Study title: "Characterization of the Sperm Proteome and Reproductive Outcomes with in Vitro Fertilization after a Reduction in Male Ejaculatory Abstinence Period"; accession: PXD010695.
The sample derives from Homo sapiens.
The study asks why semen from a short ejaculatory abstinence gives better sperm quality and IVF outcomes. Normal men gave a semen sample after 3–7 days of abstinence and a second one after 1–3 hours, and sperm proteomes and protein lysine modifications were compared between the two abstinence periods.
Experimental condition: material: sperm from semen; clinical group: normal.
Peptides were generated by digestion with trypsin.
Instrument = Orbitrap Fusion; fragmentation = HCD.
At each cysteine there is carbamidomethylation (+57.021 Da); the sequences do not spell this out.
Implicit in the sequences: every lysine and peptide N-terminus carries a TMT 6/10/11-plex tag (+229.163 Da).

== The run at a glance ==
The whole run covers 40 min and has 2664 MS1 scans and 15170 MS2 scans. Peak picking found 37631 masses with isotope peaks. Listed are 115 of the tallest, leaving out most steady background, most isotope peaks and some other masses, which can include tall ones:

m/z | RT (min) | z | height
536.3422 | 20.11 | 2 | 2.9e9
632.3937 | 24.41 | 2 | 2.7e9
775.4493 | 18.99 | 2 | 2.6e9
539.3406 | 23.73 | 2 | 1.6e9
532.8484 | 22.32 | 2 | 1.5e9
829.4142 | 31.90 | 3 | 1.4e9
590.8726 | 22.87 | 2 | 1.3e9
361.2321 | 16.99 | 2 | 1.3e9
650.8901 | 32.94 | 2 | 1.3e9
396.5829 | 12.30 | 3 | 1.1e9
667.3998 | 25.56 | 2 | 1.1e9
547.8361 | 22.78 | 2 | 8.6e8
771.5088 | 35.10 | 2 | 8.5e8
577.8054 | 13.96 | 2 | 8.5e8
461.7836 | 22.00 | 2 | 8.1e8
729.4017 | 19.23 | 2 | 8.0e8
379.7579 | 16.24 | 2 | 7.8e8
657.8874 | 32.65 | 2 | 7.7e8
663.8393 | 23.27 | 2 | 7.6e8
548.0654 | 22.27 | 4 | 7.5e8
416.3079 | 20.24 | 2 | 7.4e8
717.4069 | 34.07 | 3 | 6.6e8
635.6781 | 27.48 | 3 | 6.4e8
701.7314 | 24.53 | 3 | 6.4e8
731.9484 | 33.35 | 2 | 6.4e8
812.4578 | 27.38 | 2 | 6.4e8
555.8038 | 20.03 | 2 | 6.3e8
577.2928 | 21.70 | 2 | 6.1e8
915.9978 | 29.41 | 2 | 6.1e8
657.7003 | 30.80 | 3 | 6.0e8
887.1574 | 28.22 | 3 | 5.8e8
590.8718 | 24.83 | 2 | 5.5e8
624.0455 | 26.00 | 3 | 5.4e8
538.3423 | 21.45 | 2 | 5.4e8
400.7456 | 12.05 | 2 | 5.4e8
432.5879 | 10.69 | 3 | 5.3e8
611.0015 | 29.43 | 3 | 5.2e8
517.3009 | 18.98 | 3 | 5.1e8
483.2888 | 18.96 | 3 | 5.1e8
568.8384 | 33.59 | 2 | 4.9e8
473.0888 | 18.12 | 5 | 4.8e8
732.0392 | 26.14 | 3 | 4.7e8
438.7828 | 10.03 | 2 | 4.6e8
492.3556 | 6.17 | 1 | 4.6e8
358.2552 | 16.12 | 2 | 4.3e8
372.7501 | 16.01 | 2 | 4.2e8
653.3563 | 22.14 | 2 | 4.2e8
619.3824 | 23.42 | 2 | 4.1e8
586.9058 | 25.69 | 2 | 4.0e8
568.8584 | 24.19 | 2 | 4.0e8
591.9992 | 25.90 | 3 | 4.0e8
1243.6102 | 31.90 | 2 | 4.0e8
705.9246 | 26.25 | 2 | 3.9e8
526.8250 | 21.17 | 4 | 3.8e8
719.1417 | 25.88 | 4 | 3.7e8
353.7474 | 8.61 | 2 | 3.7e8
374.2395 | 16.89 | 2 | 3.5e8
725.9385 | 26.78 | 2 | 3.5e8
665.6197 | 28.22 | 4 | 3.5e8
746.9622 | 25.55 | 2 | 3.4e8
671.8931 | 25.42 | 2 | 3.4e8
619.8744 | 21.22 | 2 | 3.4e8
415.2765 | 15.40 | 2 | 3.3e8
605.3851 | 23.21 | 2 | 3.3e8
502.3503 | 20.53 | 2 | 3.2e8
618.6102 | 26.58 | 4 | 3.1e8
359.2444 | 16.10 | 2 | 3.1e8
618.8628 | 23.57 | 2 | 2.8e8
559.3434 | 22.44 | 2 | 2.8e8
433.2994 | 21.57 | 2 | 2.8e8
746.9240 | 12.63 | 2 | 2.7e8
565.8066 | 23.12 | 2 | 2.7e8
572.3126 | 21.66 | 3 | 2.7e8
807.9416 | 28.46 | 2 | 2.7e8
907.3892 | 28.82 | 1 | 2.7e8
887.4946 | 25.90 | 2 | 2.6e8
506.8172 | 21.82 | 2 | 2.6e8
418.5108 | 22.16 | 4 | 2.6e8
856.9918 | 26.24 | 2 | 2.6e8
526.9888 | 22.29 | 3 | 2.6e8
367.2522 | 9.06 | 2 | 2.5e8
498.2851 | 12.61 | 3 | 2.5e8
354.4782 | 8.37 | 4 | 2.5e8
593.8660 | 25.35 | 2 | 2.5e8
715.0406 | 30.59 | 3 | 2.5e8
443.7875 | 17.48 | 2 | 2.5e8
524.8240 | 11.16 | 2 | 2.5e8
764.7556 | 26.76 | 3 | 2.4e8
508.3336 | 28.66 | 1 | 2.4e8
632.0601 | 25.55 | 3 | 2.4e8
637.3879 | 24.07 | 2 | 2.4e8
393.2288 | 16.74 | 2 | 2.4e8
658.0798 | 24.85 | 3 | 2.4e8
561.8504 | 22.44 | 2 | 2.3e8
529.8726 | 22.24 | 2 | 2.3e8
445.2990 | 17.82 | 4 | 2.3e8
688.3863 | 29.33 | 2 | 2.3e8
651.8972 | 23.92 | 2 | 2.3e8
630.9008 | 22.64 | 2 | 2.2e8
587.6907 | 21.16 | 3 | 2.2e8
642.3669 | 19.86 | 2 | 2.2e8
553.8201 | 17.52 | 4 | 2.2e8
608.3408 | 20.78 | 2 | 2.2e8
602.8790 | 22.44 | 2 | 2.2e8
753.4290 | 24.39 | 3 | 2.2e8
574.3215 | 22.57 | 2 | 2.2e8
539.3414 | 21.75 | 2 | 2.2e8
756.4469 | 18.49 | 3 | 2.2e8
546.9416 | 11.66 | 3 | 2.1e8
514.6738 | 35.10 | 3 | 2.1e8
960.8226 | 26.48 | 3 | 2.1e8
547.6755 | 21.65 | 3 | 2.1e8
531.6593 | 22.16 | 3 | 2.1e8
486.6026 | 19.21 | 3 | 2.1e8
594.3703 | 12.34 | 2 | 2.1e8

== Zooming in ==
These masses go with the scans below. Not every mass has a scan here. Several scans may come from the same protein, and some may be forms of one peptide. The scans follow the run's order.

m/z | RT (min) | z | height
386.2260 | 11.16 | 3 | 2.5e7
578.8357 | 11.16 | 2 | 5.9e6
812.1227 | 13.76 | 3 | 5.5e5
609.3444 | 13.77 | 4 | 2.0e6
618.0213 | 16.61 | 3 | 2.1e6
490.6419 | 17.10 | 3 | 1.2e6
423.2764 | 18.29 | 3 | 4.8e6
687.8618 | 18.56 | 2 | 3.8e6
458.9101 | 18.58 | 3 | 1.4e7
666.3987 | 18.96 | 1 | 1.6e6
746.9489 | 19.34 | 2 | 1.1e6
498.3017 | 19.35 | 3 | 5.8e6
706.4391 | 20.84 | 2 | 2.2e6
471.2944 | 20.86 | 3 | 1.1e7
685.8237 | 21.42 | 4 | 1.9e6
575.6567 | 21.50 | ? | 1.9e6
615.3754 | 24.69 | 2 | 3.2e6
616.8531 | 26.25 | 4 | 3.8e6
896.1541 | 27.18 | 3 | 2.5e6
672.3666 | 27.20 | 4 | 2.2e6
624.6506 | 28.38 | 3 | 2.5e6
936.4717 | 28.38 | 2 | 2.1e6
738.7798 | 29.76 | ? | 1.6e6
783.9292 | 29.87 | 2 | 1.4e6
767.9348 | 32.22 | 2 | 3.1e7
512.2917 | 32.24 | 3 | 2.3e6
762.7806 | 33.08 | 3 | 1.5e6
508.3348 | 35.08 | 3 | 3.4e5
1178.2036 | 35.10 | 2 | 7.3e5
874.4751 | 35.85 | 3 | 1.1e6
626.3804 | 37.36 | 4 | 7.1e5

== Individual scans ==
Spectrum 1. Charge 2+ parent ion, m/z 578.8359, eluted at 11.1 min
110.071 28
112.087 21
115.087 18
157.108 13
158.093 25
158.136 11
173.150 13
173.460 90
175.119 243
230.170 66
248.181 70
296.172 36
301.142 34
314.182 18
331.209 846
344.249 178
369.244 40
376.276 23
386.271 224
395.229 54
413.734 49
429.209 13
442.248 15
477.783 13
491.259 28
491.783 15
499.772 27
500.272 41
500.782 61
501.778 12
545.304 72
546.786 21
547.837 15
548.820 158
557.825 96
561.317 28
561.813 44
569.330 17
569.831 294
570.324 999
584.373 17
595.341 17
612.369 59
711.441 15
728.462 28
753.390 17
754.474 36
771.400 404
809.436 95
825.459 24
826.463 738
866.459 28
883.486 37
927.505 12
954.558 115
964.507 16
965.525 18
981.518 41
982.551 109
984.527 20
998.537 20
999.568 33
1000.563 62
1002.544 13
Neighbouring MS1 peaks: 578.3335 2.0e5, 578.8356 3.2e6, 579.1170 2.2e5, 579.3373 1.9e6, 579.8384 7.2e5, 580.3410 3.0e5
Peak annotations: 570.324 prec-NH3++ | 331.209 y3+ | 826.463 b5+ | 771.400 y7+ | 569.831 prec-H2O++ | 175.119 y1+ | 386.271 b1+ | 954.558 a7+ | 982.551 b7+ | 809.436 b5-NH3+ | 545.304 y5+ | 230.170 cleaved tag | 612.369 b3+ | 413.734 b5++ | 883.486 b6+ | 866.459 b6-NH3+ | 158.093 y1-NH3+ | 112.087 Imm-R-NH3 | 314.182 y3-NH3+ | 965.525 b7-NH3+ | 595.341 b3-NH3+ | 584.373 a3+ | 753.390 y7-H2O+ | 711.441 b4+ | 491.783 b7++ | 442.248 b6++ | 157.108 y1-H2O+ | 429.209 y4-NH3+
Top candidate: RPEVDGVR
Confidence: 99%

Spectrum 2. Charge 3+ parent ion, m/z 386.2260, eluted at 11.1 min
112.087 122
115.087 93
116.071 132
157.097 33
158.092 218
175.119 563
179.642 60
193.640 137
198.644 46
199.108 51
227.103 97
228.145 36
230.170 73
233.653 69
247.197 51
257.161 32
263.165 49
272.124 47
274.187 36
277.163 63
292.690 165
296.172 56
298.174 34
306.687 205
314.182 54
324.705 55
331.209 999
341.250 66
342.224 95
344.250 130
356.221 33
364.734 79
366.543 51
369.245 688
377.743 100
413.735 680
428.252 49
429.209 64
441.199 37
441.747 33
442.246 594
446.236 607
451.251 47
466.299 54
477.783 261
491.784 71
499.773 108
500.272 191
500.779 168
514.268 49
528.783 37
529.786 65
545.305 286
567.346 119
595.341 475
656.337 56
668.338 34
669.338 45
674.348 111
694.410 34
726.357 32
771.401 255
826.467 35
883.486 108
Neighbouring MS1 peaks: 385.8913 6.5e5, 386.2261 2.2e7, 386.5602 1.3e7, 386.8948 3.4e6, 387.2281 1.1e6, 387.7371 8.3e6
Same neutral mass as scan 1, at another charge and at about the same time. The peaks in common include scan 1's b5++, b6+, b6++, b7++, y1+, y3+, y5+ and y7+.
Peak annotations: 331.209 y3+ | 413.735 b5++ | 446.236 y4+ | 442.246 b6++ | 175.119 y1+ | 595.341 b3-NH3+ | 545.305 y5+ | 771.401 y7+ | 158.092 y1-NH3+ | 306.687 b3++ | 193.640 b1++ | 112.087 Imm-R-NH3 | 674.348 y6+ | 883.486 b6+ | 227.103 PE internal | 230.170 cleaved tag | 491.784 b7++ | 233.653 b2-NH3++ | 429.209 y4-NH3+ | 656.337 y6-H2O+ | 466.299 b2-NH3+ | 314.182 y3-NH3+ | 199.108 PE-CO internal | 272.124 VDG internal | 441.199 PEVD internal | 274.187 y2+ | 826.467 b5+ | 298.174 b3-NH3++ | 694.410 b4-NH3+ | 157.097 GV internal | 356.221 b4++ | 257.161 y2-NH3+
Top candidate: RPEVDGVR
Confidence: 99%

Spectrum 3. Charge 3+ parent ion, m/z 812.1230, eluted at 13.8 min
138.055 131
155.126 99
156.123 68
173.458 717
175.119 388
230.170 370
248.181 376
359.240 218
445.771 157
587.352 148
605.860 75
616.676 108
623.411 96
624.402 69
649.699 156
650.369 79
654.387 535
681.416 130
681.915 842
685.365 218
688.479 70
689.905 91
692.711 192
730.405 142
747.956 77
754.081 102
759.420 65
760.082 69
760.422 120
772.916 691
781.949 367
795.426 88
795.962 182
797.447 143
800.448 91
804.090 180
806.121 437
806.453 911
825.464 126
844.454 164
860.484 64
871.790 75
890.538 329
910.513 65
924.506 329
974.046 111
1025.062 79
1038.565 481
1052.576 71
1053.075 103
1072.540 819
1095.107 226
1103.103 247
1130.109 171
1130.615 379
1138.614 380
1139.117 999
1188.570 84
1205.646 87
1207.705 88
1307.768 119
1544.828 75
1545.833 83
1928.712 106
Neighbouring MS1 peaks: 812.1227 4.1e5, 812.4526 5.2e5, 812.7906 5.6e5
Peak annotations: 806.453 prec-NH3+++ | 681.915 b6++ | 1072.540 y10+ | 772.916 y12++ | 1038.565 b13++ | 806.121 prec-H2O+++ | 175.119 y1+ | 1130.615 b15++ | 230.170 cleaved tag | 924.506 b11++ | 890.538 b4+ | 1095.107 b14++ | 359.240 y3+ | 795.962 b9++ | 844.454 y7+ | 445.771 b4++ | 587.352 y5+ | 974.046 b12++ | 1053.075 y15++ M+1 | 1545.833 y12+ M+1 | 1544.828 y12+ | 1052.576 y15++ | 688.479 b2+ | 624.402 b5++
Top candidate: TKSN[Deamidated]KDGGNQEVEIAR
Confidence: 99%

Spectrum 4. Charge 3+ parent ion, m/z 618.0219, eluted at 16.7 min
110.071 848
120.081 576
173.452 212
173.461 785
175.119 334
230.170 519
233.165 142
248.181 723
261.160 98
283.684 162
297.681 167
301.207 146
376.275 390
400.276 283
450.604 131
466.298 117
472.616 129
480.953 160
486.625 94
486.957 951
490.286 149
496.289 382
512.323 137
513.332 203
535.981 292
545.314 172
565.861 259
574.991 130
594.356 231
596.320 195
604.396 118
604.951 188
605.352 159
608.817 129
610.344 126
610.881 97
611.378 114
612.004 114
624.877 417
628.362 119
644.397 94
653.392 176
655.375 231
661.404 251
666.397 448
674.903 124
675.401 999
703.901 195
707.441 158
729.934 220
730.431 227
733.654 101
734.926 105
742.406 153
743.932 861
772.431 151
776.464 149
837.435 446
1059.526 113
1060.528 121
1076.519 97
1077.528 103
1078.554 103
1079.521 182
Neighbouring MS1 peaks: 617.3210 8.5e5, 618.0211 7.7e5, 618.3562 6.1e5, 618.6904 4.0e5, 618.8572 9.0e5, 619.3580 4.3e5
Peak annotations: none
Top candidate: unassigned

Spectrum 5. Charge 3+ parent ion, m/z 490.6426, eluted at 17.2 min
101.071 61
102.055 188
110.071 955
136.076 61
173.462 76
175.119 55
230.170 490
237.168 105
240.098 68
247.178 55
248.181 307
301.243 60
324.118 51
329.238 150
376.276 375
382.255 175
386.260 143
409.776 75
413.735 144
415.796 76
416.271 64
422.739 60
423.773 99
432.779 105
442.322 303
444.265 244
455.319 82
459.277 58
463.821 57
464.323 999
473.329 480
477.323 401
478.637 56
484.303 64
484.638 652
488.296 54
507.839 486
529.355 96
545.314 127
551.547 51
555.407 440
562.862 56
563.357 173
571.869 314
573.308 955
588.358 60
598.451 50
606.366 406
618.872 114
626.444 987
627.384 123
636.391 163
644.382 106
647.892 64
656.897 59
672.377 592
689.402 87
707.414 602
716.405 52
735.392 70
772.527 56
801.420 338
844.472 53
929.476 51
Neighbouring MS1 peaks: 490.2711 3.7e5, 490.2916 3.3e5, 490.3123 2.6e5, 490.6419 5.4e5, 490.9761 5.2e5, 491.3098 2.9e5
Peak annotations: 626.444 b4+ | 110.071 Imm-H | 484.638 prec-H2O+++ | 707.414 y4+ | 230.170 cleaved tag | 555.407 b3+ | 606.366 y3+ | 477.323 y2+ | 376.276 y1+ | 442.322 b2+ | 102.055 Imm-E | 382.255 b5++ | 329.238 b1+ | 413.735 y5-H2O++ | 432.779 b6++ | 423.773 b6-H2O++ | 689.402 y4-H2O+ | 422.739 y5++ | 588.358 y3-H2O+ | 301.243 a1+ | 488.296 b7-H2O++ | 844.472 y5+ | 598.451 a4+
Top candidate: VIIAHTETK
Confidence: 99%

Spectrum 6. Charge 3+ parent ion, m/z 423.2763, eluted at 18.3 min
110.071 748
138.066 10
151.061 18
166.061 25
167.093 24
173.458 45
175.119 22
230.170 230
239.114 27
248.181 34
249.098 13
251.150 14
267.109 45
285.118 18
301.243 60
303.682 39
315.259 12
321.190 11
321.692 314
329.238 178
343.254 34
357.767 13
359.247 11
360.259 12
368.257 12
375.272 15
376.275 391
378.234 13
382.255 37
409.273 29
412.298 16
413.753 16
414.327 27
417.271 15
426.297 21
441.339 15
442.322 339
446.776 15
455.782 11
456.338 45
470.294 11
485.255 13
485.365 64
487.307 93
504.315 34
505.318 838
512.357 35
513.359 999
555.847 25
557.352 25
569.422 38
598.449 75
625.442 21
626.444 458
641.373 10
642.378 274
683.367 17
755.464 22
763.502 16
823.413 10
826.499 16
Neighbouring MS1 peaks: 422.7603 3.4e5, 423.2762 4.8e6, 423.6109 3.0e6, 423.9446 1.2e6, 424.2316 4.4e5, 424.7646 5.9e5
Peak annotations: 513.359 b3+ | 505.318 y2+ | 110.071 Imm-H | 626.444 b4+ | 376.275 y1+ | 442.322 b2+ | 321.692 y3++ | 642.378 y3+ | 230.170 cleaved tag | 329.238 b1+ | 487.307 y2-H2O+ | 598.449 a4+ | 485.365 a3+ | 301.243 a1+ | 267.109 HE internal | 382.255 b5++ | 239.114 HE-CO internal | 414.327 a2+ | 755.464 y4+ | 826.499 y5+ | 413.753 y5++ | 763.502 b5+ | 417.271 prec-H2O+++ | 446.776 b6++ | 251.150 IH internal | 249.098 HE-H2O internal | 378.234 y4++ | 359.247 y1-NH3+ | 470.294 y6++
Top candidate: VIAIHEK
Confidence: 99%

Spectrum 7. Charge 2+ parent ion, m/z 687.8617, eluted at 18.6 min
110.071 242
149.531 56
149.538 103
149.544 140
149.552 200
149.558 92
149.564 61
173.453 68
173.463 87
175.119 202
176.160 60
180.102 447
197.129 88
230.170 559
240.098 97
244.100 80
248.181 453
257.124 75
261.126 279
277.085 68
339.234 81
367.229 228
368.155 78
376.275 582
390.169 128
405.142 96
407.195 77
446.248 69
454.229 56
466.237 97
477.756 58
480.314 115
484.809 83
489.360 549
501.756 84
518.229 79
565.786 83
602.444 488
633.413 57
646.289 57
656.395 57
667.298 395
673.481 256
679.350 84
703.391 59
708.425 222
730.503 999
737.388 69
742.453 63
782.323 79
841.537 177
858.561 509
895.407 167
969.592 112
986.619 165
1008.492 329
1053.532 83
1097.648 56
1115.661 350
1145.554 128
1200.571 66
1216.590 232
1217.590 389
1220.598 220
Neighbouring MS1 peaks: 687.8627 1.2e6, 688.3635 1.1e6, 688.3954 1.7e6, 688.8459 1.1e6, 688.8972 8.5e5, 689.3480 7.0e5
Peak annotations: 230.170 cleaved tag | 667.298 y5+ | 1008.492 y8+ | 110.071 Imm-H | 367.229 b1+ | 708.425 b4+ | 175.119 y1+ | 895.407 y7+ | 480.314 b2+ | 679.350 prec-NH3++ | 1053.532 b7+ | 339.234 a1+ | 782.323 y6+
Top candidate: HLIDNCAFR
Confidence: 99%

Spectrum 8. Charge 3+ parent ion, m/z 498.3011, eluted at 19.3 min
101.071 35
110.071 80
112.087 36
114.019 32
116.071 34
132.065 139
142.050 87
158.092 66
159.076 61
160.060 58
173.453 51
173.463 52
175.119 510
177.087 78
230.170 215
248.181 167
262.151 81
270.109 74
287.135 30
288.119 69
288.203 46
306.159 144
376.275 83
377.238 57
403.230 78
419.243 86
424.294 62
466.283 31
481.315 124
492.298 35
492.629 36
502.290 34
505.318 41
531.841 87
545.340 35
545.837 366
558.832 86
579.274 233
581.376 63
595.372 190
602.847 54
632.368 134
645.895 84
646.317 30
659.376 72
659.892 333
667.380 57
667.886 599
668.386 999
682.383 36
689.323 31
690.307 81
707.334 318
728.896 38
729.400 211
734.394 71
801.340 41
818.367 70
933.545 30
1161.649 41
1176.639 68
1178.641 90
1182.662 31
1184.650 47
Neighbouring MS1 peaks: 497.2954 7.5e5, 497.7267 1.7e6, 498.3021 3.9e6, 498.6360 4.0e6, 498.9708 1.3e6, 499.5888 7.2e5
Peak annotations: 175.119 y1+ | 545.837 b5++ | 659.892 b7++ | 230.170 cleaved tag | 595.372 b6++ | 481.315 b4++ | 558.832 y7++ | 403.230 y3+ | 158.092 y1-NH3+ | 424.294 b3++ | 377.238 b1+ | 112.087 Imm-R-NH3 | 492.629 prec-NH3+++ | 492.298 prec-H2O+++ | 502.290 y6++ | 646.317 y5+ | 287.135 y2-NH3+
Top candidate: FLKNEVER
Confidence: 99%

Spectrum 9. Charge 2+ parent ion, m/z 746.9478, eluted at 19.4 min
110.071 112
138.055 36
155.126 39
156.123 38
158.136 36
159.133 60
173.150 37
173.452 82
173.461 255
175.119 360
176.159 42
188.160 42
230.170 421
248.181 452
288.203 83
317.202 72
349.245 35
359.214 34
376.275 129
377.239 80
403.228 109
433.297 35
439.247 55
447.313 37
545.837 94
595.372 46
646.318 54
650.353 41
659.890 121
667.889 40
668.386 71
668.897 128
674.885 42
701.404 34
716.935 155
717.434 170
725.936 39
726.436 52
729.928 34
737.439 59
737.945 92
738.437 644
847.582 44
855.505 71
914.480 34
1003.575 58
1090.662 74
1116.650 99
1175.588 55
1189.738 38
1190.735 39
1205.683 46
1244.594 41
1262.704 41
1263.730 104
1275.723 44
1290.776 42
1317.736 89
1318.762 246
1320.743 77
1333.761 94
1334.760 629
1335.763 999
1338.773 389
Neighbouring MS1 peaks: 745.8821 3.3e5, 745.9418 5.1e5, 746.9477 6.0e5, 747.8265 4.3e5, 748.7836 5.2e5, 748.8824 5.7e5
Same neutral mass as scan 8, at another charge and at about the same time. Shared peaks include that scan's b1+, b5++, b6++, b7++, y1+, y3+ and y5+.
Peak annotations: 738.437 prec-NH3++ | 230.170 cleaved tag | 175.119 y1+ | 1318.762 b7+ | 659.890 b7++ | 403.228 y3+ | 1116.650 y7+ | 545.837 b5++ | 737.945 prec-H2O++ | 377.239 b1+ | 1090.662 b5+ | 1003.575 y6+ | 646.318 y5+ | 595.372 b6++ | 847.582 b3+ | 1290.776 a7+ | 1190.735 b6+ M+1 | 1189.738 b6+ | 349.245 a1+
Top candidate: FLKNEVER
Confidence: 99%

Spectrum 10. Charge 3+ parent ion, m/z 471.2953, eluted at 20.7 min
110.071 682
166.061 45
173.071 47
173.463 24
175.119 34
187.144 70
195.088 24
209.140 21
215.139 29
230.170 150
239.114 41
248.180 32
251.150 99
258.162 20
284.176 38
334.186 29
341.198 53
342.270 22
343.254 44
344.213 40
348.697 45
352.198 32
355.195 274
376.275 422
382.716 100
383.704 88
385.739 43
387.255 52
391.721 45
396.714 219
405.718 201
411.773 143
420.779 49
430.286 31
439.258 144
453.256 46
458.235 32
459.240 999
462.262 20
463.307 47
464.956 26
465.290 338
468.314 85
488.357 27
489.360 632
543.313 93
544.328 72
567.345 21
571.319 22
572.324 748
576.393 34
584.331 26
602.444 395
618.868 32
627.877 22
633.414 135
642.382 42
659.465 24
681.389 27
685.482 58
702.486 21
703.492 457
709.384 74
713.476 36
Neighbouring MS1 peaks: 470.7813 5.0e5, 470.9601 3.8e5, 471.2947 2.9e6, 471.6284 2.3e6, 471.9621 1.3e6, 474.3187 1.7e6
Peak annotations: 459.240 b2+ | 572.324 b3+ | 110.071 Imm-H | 489.360 y2+ | 703.492 y4+ | 376.275 y1+ | 602.444 y3+ | 465.290 prec-H2O+++ | 355.195 b4++ | 396.714 b5-H2O++ | 405.718 b5++ | 230.170 cleaved tag | 411.773 y5-H2O++ | 251.150 IH internal | 468.314 y6-H2O++ | 709.384 b4+ | 544.328 a3+ | 187.144 TL-CO internal | 685.482 y4-H2O+ | 420.779 y5++ | 453.256 b6-H2O++ | 239.114 HT internal | 344.213 b1+ | 352.198 IHT internal | 215.139 TL internal | 334.186 IHT-H2O internal | 681.389 a4+ | 462.262 b6++
Top candidate: NDIHTLLK
Confidence: 99%

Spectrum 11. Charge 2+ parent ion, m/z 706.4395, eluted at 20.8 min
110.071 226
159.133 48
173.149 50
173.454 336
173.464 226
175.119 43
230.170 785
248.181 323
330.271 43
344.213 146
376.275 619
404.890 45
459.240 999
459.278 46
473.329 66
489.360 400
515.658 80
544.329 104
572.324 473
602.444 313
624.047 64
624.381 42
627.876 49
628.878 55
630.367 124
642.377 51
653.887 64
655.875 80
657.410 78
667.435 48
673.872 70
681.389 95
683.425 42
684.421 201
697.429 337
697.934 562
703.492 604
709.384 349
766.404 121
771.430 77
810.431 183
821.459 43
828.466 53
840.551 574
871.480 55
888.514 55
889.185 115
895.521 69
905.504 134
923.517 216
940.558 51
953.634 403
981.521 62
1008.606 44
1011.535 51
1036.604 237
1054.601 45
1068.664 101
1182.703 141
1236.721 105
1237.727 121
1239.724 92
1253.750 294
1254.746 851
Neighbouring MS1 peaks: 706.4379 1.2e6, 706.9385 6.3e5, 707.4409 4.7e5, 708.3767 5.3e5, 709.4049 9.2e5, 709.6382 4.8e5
Same neutral mass as scan 10, at another charge and at about the same time. Shared peaks include that scan's b1+, b2+, b3+, b4+, y1+, y2+, y3+ and y4+.
Peak annotations: 459.240 b2+ | 230.170 cleaved tag | 376.275 y1+ | 703.492 y4+ | 840.551 y5+ | 697.934 prec-H2O++ M+1 | 572.324 b3+ | 953.634 y6+ | 489.360 y2+ | 709.384 b4+ | 697.429 prec-H2O++ | 602.444 y3+ | 1036.604 b7+ | 110.071 Imm-H | 923.517 b6+ | 810.431 b5+ | 344.213 b1+ | 905.504 b6-H2O+ | 544.329 a3+ | 1068.664 y7+ | 681.389 a4+ | 895.521 a6+ | 1008.606 a7+
Top candidate: NDIHTLLK
Confidence: 99%

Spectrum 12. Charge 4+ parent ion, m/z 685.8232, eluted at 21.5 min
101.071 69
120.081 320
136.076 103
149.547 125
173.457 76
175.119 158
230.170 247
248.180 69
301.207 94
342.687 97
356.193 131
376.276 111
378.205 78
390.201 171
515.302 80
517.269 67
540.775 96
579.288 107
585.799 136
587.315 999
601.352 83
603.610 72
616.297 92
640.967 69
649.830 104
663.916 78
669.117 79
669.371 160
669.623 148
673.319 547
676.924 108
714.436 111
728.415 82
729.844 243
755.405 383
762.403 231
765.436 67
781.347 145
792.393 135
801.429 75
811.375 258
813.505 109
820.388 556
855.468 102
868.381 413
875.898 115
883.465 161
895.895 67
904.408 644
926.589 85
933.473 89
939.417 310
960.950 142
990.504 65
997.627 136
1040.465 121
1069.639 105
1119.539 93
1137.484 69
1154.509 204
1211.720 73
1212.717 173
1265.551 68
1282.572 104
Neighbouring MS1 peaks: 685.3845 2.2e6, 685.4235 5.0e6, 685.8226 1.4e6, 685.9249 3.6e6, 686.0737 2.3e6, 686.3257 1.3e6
Peak annotations: 904.408 y12++ | 820.388 b5+ | 673.319 b4+ | 120.081 Imm-F | 811.375 y10++ | 230.170 cleaved tag | 729.844 y9++ | 762.403 y4+ | 390.201 b1+ | 960.950 y13++ | 585.799 y7++ | 792.393 a5+ | 875.898 y11++ | 376.276 y1+ | 649.830 y8++ | 136.076 Imm-Y | 1119.539 b8+ | 616.297 b3+ | 933.473 b6+ | 101.071 Imm-Q | 640.967 y13+++ | 517.269 y6++ | 895.895 y12-NH3++
Top candidate: CPEGFLGEYCQHRDPCEK
Confidence: 99%
Likely co-fragmented peptide: ATQALVLAPTR (2+), giving 175.119 y1+ | 601.352 b4+ | 714.436 b5+ | 813.505 b6+ | 926.589 b7+ | 997.627 b8+ | 1069.639 y10+

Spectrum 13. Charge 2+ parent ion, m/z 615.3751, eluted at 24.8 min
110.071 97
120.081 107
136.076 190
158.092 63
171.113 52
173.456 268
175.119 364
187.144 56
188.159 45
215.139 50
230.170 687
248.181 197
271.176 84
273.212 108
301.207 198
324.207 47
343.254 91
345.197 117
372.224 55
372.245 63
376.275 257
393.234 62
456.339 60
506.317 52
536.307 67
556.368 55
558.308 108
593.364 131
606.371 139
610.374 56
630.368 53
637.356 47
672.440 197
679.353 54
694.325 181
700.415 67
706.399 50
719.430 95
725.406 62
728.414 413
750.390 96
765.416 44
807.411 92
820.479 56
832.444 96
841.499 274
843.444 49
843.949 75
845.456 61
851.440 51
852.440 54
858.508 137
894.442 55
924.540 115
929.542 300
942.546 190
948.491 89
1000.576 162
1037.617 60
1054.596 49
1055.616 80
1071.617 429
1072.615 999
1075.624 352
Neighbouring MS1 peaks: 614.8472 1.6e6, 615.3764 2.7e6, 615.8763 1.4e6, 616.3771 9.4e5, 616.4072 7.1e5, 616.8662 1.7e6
Peak annotations: 230.170 cleaved tag | 728.414 b6+ | 175.119 y1+ | 929.542 y9+ | 841.499 b7+ | 301.207 b1+ | 672.440 y6+ | 942.546 b8+ | 606.371 prec-H2O++ | 858.508 y8+ | 924.540 b8-H2O+ | 558.308 b4+ | 273.212 a1+ | 271.176 y2-NH3+ | 700.415 a6+ | 372.245 b2+ | 158.092 y1-NH3+ | 1037.617 b9-H2O+ | 372.224 y3-NH3+
Top candidate: AAGEGLLTLR
Confidence: 99%

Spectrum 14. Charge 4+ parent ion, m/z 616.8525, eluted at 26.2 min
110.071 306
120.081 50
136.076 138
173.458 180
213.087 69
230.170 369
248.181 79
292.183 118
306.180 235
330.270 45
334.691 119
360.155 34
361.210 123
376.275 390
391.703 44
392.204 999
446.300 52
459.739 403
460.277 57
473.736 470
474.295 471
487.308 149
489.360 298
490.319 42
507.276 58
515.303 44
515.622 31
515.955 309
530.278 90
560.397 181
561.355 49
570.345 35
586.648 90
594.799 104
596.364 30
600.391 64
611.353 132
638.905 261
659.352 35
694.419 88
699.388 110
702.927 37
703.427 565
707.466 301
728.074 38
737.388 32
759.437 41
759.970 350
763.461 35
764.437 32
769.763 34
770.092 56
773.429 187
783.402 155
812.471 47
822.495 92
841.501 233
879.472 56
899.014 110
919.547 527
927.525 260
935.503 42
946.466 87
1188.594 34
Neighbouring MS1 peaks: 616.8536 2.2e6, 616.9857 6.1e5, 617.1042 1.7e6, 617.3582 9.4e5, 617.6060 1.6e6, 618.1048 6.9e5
Peak annotations: 392.204 b5++ | 703.427 y8++ | 919.547 y6+ | 474.295 b2+ | 473.736 b6++ | 376.275 y1+ | 230.170 cleaved tag | 759.970 y9++ | 515.955 b9+++ | 110.071 Imm-H | 707.466 y4+ | 489.360 y2+ | 638.905 y7++ | 927.525 y12++ | 306.180 b3++ | 841.501 y10++ | 773.429 b9++ | 560.397 y3+ | 783.402 b5+ | 487.308 EK internal | 136.076 Imm-Y | 611.353 b3+ | 361.210 b1+ | 334.691 b4++ | 899.014 y11++ | 699.388 EKPD internal | 594.799 b8++ | 822.495 y5+ | 530.278 b7++ | 586.648 b11+++ | 694.419 y8-H2O++ | 946.466 b6+ | 213.087 PD internal | 600.391 IEK internal | 460.277 y6++ | 879.472 b11++ | 446.300 a2+ | 120.081 Imm-F | 570.345 KPD internal | 659.352 b13+++ | 1188.594 b8+ | 360.155 PDF internal
Top candidate: MIHGDYIEKPDFALK
Confidence: 99%

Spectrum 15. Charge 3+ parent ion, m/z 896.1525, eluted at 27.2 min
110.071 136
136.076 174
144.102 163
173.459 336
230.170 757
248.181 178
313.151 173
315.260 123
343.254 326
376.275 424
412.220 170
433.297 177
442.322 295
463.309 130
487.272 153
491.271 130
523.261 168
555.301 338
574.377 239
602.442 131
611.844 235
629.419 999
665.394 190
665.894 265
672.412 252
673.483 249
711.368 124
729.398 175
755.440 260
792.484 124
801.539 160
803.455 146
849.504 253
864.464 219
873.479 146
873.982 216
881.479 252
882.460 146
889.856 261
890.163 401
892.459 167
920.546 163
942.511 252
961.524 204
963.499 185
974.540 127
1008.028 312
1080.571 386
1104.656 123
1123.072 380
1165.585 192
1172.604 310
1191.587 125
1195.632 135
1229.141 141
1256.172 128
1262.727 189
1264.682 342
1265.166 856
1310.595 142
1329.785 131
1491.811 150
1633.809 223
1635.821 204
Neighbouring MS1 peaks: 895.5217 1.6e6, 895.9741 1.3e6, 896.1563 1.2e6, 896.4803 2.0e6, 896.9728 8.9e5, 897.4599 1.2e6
Peak annotations: 230.170 cleaved tag | 376.275 y1+ | 1123.072 y19++ | 343.254 b1+ | 1008.028 y17++ | 1172.604 y20++ | 442.322 b2+ | 672.412 b4+ | 942.511 y16++ | 574.377 y3+ | 961.524 b7+ | 1262.727 y10+ | 136.076 Imm-Y | 803.455 b5+ | 1195.632 b9+ | 974.540 y7-NH3+ | 315.260 a1+ | 1104.656 y8+
Top candidate: LVTEMGTYATQSALSSSRPTK
Confidence: 99%
Likely co-fragmented peptide: AKLDSLQDIGMDHQALLK (3+), giving 602.442 y3+ | 673.483 y4+ | 801.539 y5+ | 1329.785 b8+

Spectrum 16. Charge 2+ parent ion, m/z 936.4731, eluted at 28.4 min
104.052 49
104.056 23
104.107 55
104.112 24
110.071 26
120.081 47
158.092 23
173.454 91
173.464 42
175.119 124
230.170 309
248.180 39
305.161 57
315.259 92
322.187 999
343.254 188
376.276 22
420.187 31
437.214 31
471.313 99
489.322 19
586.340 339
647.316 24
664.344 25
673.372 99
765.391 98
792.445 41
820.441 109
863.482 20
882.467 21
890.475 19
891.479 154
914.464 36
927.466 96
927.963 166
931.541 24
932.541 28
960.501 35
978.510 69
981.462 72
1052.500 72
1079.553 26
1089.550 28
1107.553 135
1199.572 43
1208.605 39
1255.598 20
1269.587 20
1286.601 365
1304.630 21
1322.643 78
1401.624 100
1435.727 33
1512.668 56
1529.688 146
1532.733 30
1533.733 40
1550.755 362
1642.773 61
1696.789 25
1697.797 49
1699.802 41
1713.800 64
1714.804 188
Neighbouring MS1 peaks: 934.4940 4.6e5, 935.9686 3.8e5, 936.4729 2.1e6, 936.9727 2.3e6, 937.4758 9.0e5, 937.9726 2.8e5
Peak annotations: 322.187 y2+ | 1286.601 y11+ | 1550.755 b12+ | 586.340 b3+ | 230.170 cleaved tag | 343.254 b1+ | 927.963 prec-NH3++ | 891.479 b6+ | 1529.688 y13+ | 1107.553 b8+ | 175.119 y1+ | 820.441 b5+ | 1401.624 y12+ | 471.313 b2+ | 673.372 b4+ | 765.391 y6+ | 927.466 prec-H2O++ | 315.259 a1+ | 1322.643 b10+ | 1052.500 y9+ | 981.462 y8+ | 978.510 b7+ | 305.161 y2-NH3+ | 1512.668 y13-NH3+ | 120.081 Imm-F | 1199.572 y10+ | 792.445 a5+ | 1533.733 b12-NH3+ | 1208.605 b9+ | 960.501 b7-H2O+ | 1435.727 b11+ | 420.187 y3-NH3+ | 437.214 y3+ | 1532.733 b12-H2O+ | 1089.550 b8-H2O+ | 1079.553 a8+ | 664.344 y5+ | 647.316 y5-NH3+ | 158.092 y1-NH3+ | 1304.630 b10-H2O+ | 863.482 a6+
Top candidate: LQDSFASETNLDFR
Confidence: 99%

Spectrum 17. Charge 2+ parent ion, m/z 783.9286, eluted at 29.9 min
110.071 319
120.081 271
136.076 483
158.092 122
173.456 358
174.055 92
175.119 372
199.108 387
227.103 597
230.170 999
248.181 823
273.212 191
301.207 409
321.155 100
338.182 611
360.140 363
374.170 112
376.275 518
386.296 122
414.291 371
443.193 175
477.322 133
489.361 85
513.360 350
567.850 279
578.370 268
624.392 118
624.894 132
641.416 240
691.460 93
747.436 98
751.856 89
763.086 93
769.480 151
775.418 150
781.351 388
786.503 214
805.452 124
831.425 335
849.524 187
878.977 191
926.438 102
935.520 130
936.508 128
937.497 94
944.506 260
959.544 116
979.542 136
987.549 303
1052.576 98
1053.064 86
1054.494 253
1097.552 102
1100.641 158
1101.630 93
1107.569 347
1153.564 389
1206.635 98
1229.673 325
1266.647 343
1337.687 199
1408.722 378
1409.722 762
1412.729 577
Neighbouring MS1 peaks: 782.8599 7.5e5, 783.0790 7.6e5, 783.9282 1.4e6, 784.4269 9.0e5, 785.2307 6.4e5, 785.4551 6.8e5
Peak annotations: 230.170 cleaved tag | 338.182 y2+ | 136.076 Imm-Y | 301.207 b1+ | 1153.564 y8+ | 781.351 y5-NH3+ | 175.119 y1+ | 414.291 b2+ | 513.360 b3+ | 1266.647 y9+ | 1229.673 b8+ | 987.549 b6+ | 1054.494 y7+ | 641.416 b4+ | 273.212 a1+ | 769.480 b5+ | 775.418 prec-NH3++ | 386.296 a2+ | 158.092 y1-NH3+ | 624.392 b4-NH3+ | 926.438 y6+ | 321.155 y2-NH3+
Top candidate: AIVQQW[Dioxidation]LEYR
Confidence: 90%

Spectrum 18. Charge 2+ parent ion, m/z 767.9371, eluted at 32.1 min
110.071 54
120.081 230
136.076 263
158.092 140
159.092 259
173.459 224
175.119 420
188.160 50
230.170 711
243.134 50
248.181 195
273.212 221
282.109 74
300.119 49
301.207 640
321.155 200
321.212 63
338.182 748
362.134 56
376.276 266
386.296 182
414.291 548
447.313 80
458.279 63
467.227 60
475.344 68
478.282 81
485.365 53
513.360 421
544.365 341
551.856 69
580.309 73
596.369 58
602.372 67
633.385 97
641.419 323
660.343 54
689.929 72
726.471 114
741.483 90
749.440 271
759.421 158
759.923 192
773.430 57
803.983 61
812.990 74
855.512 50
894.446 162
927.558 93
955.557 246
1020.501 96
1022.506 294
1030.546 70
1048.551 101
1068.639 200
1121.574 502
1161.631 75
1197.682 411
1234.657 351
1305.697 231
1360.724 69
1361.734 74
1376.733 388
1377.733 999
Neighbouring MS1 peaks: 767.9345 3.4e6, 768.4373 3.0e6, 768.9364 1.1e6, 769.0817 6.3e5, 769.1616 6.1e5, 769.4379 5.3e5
Compared with scan 17, the neutral mass is about 31.98 Da lighter. Shared peaks include scan 17's b1+, b2+, b3+, b4+, y1+ and y2+. Moved by the same mass: that scan's b6+ to 955.557, b8+ to 1197.682, y6+ to 894.446, y7+ to 1022.506, y8+ to 1121.574.
Peak annotations: 338.182 y2+ | 230.170 cleaved tag | 301.207 b1+ | 414.291 b2+ | 1121.574 y8+ | 513.360 b3+ | 175.119 y1+ | 1197.682 b8+ | 1234.657 y9+ | 641.419 b4+ | 1022.506 y7+ | 136.076 Imm-Y | 159.092 Imm-W | 955.557 b6+ | 273.212 a1+ | 321.155 y2-NH3+ | 1068.639 b7+ | 759.923 prec-NH3++ M+1 | 386.296 a2+ | 894.446 y6+ | 759.421 prec-NH3++ | 158.092 y1-NH3+ | 927.558 a6+ | 580.309 y4+ | 467.227 y3+ | 485.365 a3+ | 243.134 LE internal
Top candidate: AIVQQWLEYR
Confidence: 99%

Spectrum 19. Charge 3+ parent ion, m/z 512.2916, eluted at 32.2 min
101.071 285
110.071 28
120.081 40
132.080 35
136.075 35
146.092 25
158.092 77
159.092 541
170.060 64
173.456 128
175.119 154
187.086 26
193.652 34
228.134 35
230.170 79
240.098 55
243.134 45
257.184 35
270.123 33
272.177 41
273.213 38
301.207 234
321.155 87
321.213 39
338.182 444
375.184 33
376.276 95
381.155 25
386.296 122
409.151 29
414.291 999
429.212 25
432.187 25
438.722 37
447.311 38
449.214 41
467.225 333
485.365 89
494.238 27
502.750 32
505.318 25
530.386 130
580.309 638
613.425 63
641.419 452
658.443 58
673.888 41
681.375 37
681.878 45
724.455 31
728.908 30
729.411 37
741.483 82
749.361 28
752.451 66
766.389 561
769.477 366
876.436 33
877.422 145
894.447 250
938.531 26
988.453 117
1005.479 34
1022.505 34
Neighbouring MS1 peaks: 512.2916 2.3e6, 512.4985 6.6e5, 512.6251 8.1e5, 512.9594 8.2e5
Same neutral mass as scan 18, at another charge and at about the same time. The peaks in common include scan 18's b2+, b4+, y1+, y2+, y3+, y4+, y6+ and y7+.
Peak annotations: 414.291 b2+ | 580.309 y4+ | 766.389 y5+ | 159.092 Imm-W | 641.419 b4+ | 338.182 y2+ | 769.477 b5+ | 467.225 y3+ | 101.071 Imm-Q | 894.447 y6+ | 301.207 b1+ | 175.119 y1+ | 877.422 y6-NH3+ | 386.296 a2+ | 485.365 a3+ | 321.155 y2-NH3+ | 741.483 a5+ | 230.170 cleaved tag | 158.092 y1-NH3+ | 752.451 b5-NH3+ | 613.425 a4+ | 243.134 LE internal | 449.214 y3-H2O+ | 273.213 a1+ | 438.722 y6-H2O++ | 228.134 VQ internal | 136.075 Imm-Y | 1005.479 y7-NH3+ | 1022.505 y7+ | 375.184 y5-NH3++ | 876.436 y6-H2O+ | 502.750 y7-H2O++ | 749.361 y5-NH3+ | 938.531 b6-NH3+ | 429.212 WLE internal
Top candidate: AIVQQWLEYR
Confidence: 99%

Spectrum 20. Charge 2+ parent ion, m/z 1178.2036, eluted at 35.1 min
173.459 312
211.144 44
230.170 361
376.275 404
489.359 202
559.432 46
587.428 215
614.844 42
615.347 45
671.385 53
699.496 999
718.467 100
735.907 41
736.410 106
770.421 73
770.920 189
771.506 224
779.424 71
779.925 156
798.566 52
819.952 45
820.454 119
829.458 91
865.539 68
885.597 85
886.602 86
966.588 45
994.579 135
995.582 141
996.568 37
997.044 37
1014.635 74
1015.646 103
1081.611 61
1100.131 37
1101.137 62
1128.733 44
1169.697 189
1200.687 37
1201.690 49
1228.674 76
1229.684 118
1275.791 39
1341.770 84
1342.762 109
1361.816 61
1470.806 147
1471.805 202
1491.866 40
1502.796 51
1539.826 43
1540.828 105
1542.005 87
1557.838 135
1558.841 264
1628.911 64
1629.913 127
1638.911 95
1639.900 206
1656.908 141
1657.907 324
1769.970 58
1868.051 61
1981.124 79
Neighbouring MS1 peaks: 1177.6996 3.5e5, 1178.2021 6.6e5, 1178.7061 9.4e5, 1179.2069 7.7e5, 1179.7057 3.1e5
Peak annotations: 699.496 y4+ | 376.275 y1+ | 230.170 cleaved tag | 587.428 b1+ | 489.359 y2+ | 1471.805 b8+ M+1 | 1169.697 prec-NH3++ | 1470.806 b8+ | 1656.908 b10+ | 995.582 b4+ M+1 | 994.579 b4+ | 1557.838 b9+ | 1342.762 b7+ M+1 | 718.467 b2+ | 886.602 y6+ M+1 | 885.597 y6+ | 1341.770 b7+ | 1228.674 b6+ | 1014.635 y7+ | 770.421 b9-H2O++ | 779.424 b9++ | 865.539 b3+ | 1628.911 a10+ | 1361.816 y10+ | 1081.611 b5+ | 671.385 b7++ | 798.566 y5+ | 1201.690 a6+ M+1 | 559.432 a1+ | 966.588 a4+ | 819.952 b10-H2O++ | 211.144 PL internal | 1539.826 b9-H2O+ | 735.907 b8++ | 1200.687 a6+
Top candidate: KMFESFIESVPLLK
Confidence: 99%

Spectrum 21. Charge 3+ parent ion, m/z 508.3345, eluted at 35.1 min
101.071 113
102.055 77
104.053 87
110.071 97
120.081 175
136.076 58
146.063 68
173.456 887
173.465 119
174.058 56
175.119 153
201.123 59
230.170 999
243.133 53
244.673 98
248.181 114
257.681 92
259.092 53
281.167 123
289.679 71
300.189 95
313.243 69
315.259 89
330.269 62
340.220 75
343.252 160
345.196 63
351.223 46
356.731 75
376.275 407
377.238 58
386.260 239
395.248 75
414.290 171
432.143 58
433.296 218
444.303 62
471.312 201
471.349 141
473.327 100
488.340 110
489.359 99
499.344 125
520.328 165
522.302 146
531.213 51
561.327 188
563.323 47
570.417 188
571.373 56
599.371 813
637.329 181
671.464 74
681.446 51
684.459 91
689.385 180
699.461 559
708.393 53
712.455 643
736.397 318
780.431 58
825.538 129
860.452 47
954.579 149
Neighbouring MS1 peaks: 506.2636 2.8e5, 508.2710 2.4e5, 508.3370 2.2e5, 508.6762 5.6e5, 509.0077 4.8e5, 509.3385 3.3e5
Peak annotations: none
Top candidate: no confident match

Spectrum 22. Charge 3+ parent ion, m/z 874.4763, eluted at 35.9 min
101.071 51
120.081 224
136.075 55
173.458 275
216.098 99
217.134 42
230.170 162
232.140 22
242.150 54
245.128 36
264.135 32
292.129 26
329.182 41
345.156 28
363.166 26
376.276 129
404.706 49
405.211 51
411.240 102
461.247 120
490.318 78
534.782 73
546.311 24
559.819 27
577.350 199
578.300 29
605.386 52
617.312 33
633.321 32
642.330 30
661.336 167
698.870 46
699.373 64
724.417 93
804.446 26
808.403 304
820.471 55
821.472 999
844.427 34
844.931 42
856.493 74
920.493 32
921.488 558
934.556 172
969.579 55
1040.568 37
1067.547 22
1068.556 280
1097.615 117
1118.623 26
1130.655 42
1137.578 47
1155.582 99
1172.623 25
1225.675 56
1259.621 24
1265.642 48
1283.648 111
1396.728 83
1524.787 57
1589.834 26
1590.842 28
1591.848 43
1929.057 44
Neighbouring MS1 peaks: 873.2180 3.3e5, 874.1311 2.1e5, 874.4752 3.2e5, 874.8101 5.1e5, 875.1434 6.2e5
Peak annotations: 821.472 y5+ | 921.488 b6+ | 808.403 b5+ | 1068.556 b7+ | 120.081 Imm-F | 577.350 y3+ | 934.556 y6+ | 661.336 b4+ | 230.170 cleaved tag | 376.276 y1+ | 1097.615 y7+ | 1283.648 b9+ | 411.240 y5++ | 1155.582 b8+ | 216.098 SQ internal | 724.417 y4+ | 1396.728 b10+ | 490.318 y2+ | 1524.787 b11+ | 1225.675 y8+ | 136.075 Imm-Y | 242.150 QL internal | 101.071 Imm-Q | 405.211 LQY internal | 1265.642 b9-H2O+ | 1137.578 b8-H2O+ | 217.134 PF-CO internal | 329.182 SQL internal | 1040.568 a7+ | 245.128 PF internal | 264.135 QY-CO internal | 345.156 FSQ-H2O internal | 363.166 FSQ internal | 292.129 QY internal | 804.446 y5-NH3+ | 546.311 b3+
Top candidate: TSQDFLFSQLQYLPFSNK
Confidence: 99%

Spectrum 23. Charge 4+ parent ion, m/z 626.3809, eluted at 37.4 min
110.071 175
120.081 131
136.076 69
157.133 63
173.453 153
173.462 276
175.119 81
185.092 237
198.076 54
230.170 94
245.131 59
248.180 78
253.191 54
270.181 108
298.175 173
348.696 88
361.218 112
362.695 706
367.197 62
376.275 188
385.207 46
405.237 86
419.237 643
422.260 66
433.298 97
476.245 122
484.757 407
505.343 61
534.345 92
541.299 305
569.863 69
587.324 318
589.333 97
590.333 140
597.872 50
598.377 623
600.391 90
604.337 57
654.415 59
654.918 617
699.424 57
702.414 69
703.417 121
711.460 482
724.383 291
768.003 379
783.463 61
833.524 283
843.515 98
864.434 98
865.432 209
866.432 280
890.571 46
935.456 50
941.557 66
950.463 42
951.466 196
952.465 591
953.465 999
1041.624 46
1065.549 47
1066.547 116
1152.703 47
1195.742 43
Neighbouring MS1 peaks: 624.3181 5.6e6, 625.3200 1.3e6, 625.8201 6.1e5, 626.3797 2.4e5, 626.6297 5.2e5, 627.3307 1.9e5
Peak annotations: 362.695 b4++ | 419.237 b5++ | 598.377 y6++ | 654.918 y7++ | 711.460 y8++ | 484.757 b6++ | 768.003 y9++ | 587.324 b3+ | 541.299 b7++ | 724.383 b4+ | 833.524 y10++ | 376.275 y1+ | 110.071 Imm-H | 230.170 cleaved tag | 569.863 y5++ | 136.076 Imm-Y | 505.343 y4++ | 245.131 LM internal | 1195.742 y6+
Top candidate: DLEHLMLLIGELYKK
Confidence: 99%

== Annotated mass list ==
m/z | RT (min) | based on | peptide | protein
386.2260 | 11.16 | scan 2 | RPEVDGVR | DDAH2
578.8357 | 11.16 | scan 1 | RPEVDGVR | DDAH2
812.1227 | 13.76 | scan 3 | TKSN[Deamidated]KDGGNQEVEIAR | PRKAR2A
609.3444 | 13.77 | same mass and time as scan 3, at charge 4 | TKSN[Deamidated]KDGGNQEVEIAR | PRKAR2A
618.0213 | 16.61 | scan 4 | unassigned | -
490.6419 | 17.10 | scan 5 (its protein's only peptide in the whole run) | VIIAHTETK | DIP2A (rests on one peptide)
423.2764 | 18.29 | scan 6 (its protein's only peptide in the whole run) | VIAIHEK | CFAP54 (rests on one peptide)
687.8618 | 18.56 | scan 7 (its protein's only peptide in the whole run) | HLIDNCAFR | PHKG2 (rests on one peptide)
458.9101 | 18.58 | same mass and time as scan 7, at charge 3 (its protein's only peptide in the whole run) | HLIDNCAFR | PHKG2 (rests on one peptide)
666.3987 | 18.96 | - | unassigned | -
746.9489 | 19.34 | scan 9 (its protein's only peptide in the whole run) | FLKNEVER | CCDC6 (rests on one peptide)
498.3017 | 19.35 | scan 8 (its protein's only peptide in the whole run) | FLKNEVER | CCDC6 (rests on one peptide)
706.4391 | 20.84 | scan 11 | NDIHTLLK | EEF1E1
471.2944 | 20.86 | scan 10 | NDIHTLLK | EEF1E1
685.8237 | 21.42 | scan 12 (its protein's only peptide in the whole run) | CPEGFLGEYCQHRDPCEK | NBPF26 (or a close relative) (rests on one peptide)
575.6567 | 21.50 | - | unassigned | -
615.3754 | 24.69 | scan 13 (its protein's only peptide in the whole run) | AAGEGLLTLR | EPS8L1 (rests on one peptide)
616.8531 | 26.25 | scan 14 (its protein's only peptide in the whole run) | MIHGDYIEKPDFALK | SUN5 (rests on one peptide)
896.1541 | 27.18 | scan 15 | LVTEMGTYATQSALSSSRPTK | COPB1
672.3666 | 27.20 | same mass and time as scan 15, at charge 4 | LVTEMGTYATQSALSSSRPTK | COPB1
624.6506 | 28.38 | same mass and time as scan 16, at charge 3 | LQDSFASETNLDFR | NUP205
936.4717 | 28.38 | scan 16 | LQDSFASETNLDFR | NUP205
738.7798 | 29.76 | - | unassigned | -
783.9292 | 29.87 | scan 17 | AIVQQW[Dioxidation]LEYR | EEF1E1
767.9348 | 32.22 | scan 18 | AIVQQWLEYR | EEF1E1
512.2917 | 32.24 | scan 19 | AIVQQWLEYR | EEF1E1
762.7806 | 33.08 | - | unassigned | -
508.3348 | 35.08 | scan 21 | unassigned | -
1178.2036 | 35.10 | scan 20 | KMFESFIESVPLLK | PRKAR2A
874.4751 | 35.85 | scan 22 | TSQDFLFSQLQYLPFSNK | NUP205
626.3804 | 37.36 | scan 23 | DLEHLMLLIGELYKK | NUP205

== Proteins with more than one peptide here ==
- Scans 3 and 20: 2 peptides of cAMP-dependent protein kinase type II-alpha regulatory subunit (PRKAR2A, P13861). These scans cover residues 250-263 and 314-329 of its 404 residues.
- Scans 10, 11, 17, 18 and 19: 2 peptides of Eukaryotic translation elongation factor 1 epsilon-1 (EEF1E1, O43324). These scans cover residues 69-78 and 89-96 of its 174 residues.
- Scans 16, 22 and 23: 3 peptides of Nuclear pore complex protein Nup205 (NUP205, Q92621). These scans cover residues 438-452, 1086-1103 and 1936-1949 of its 2012 residues.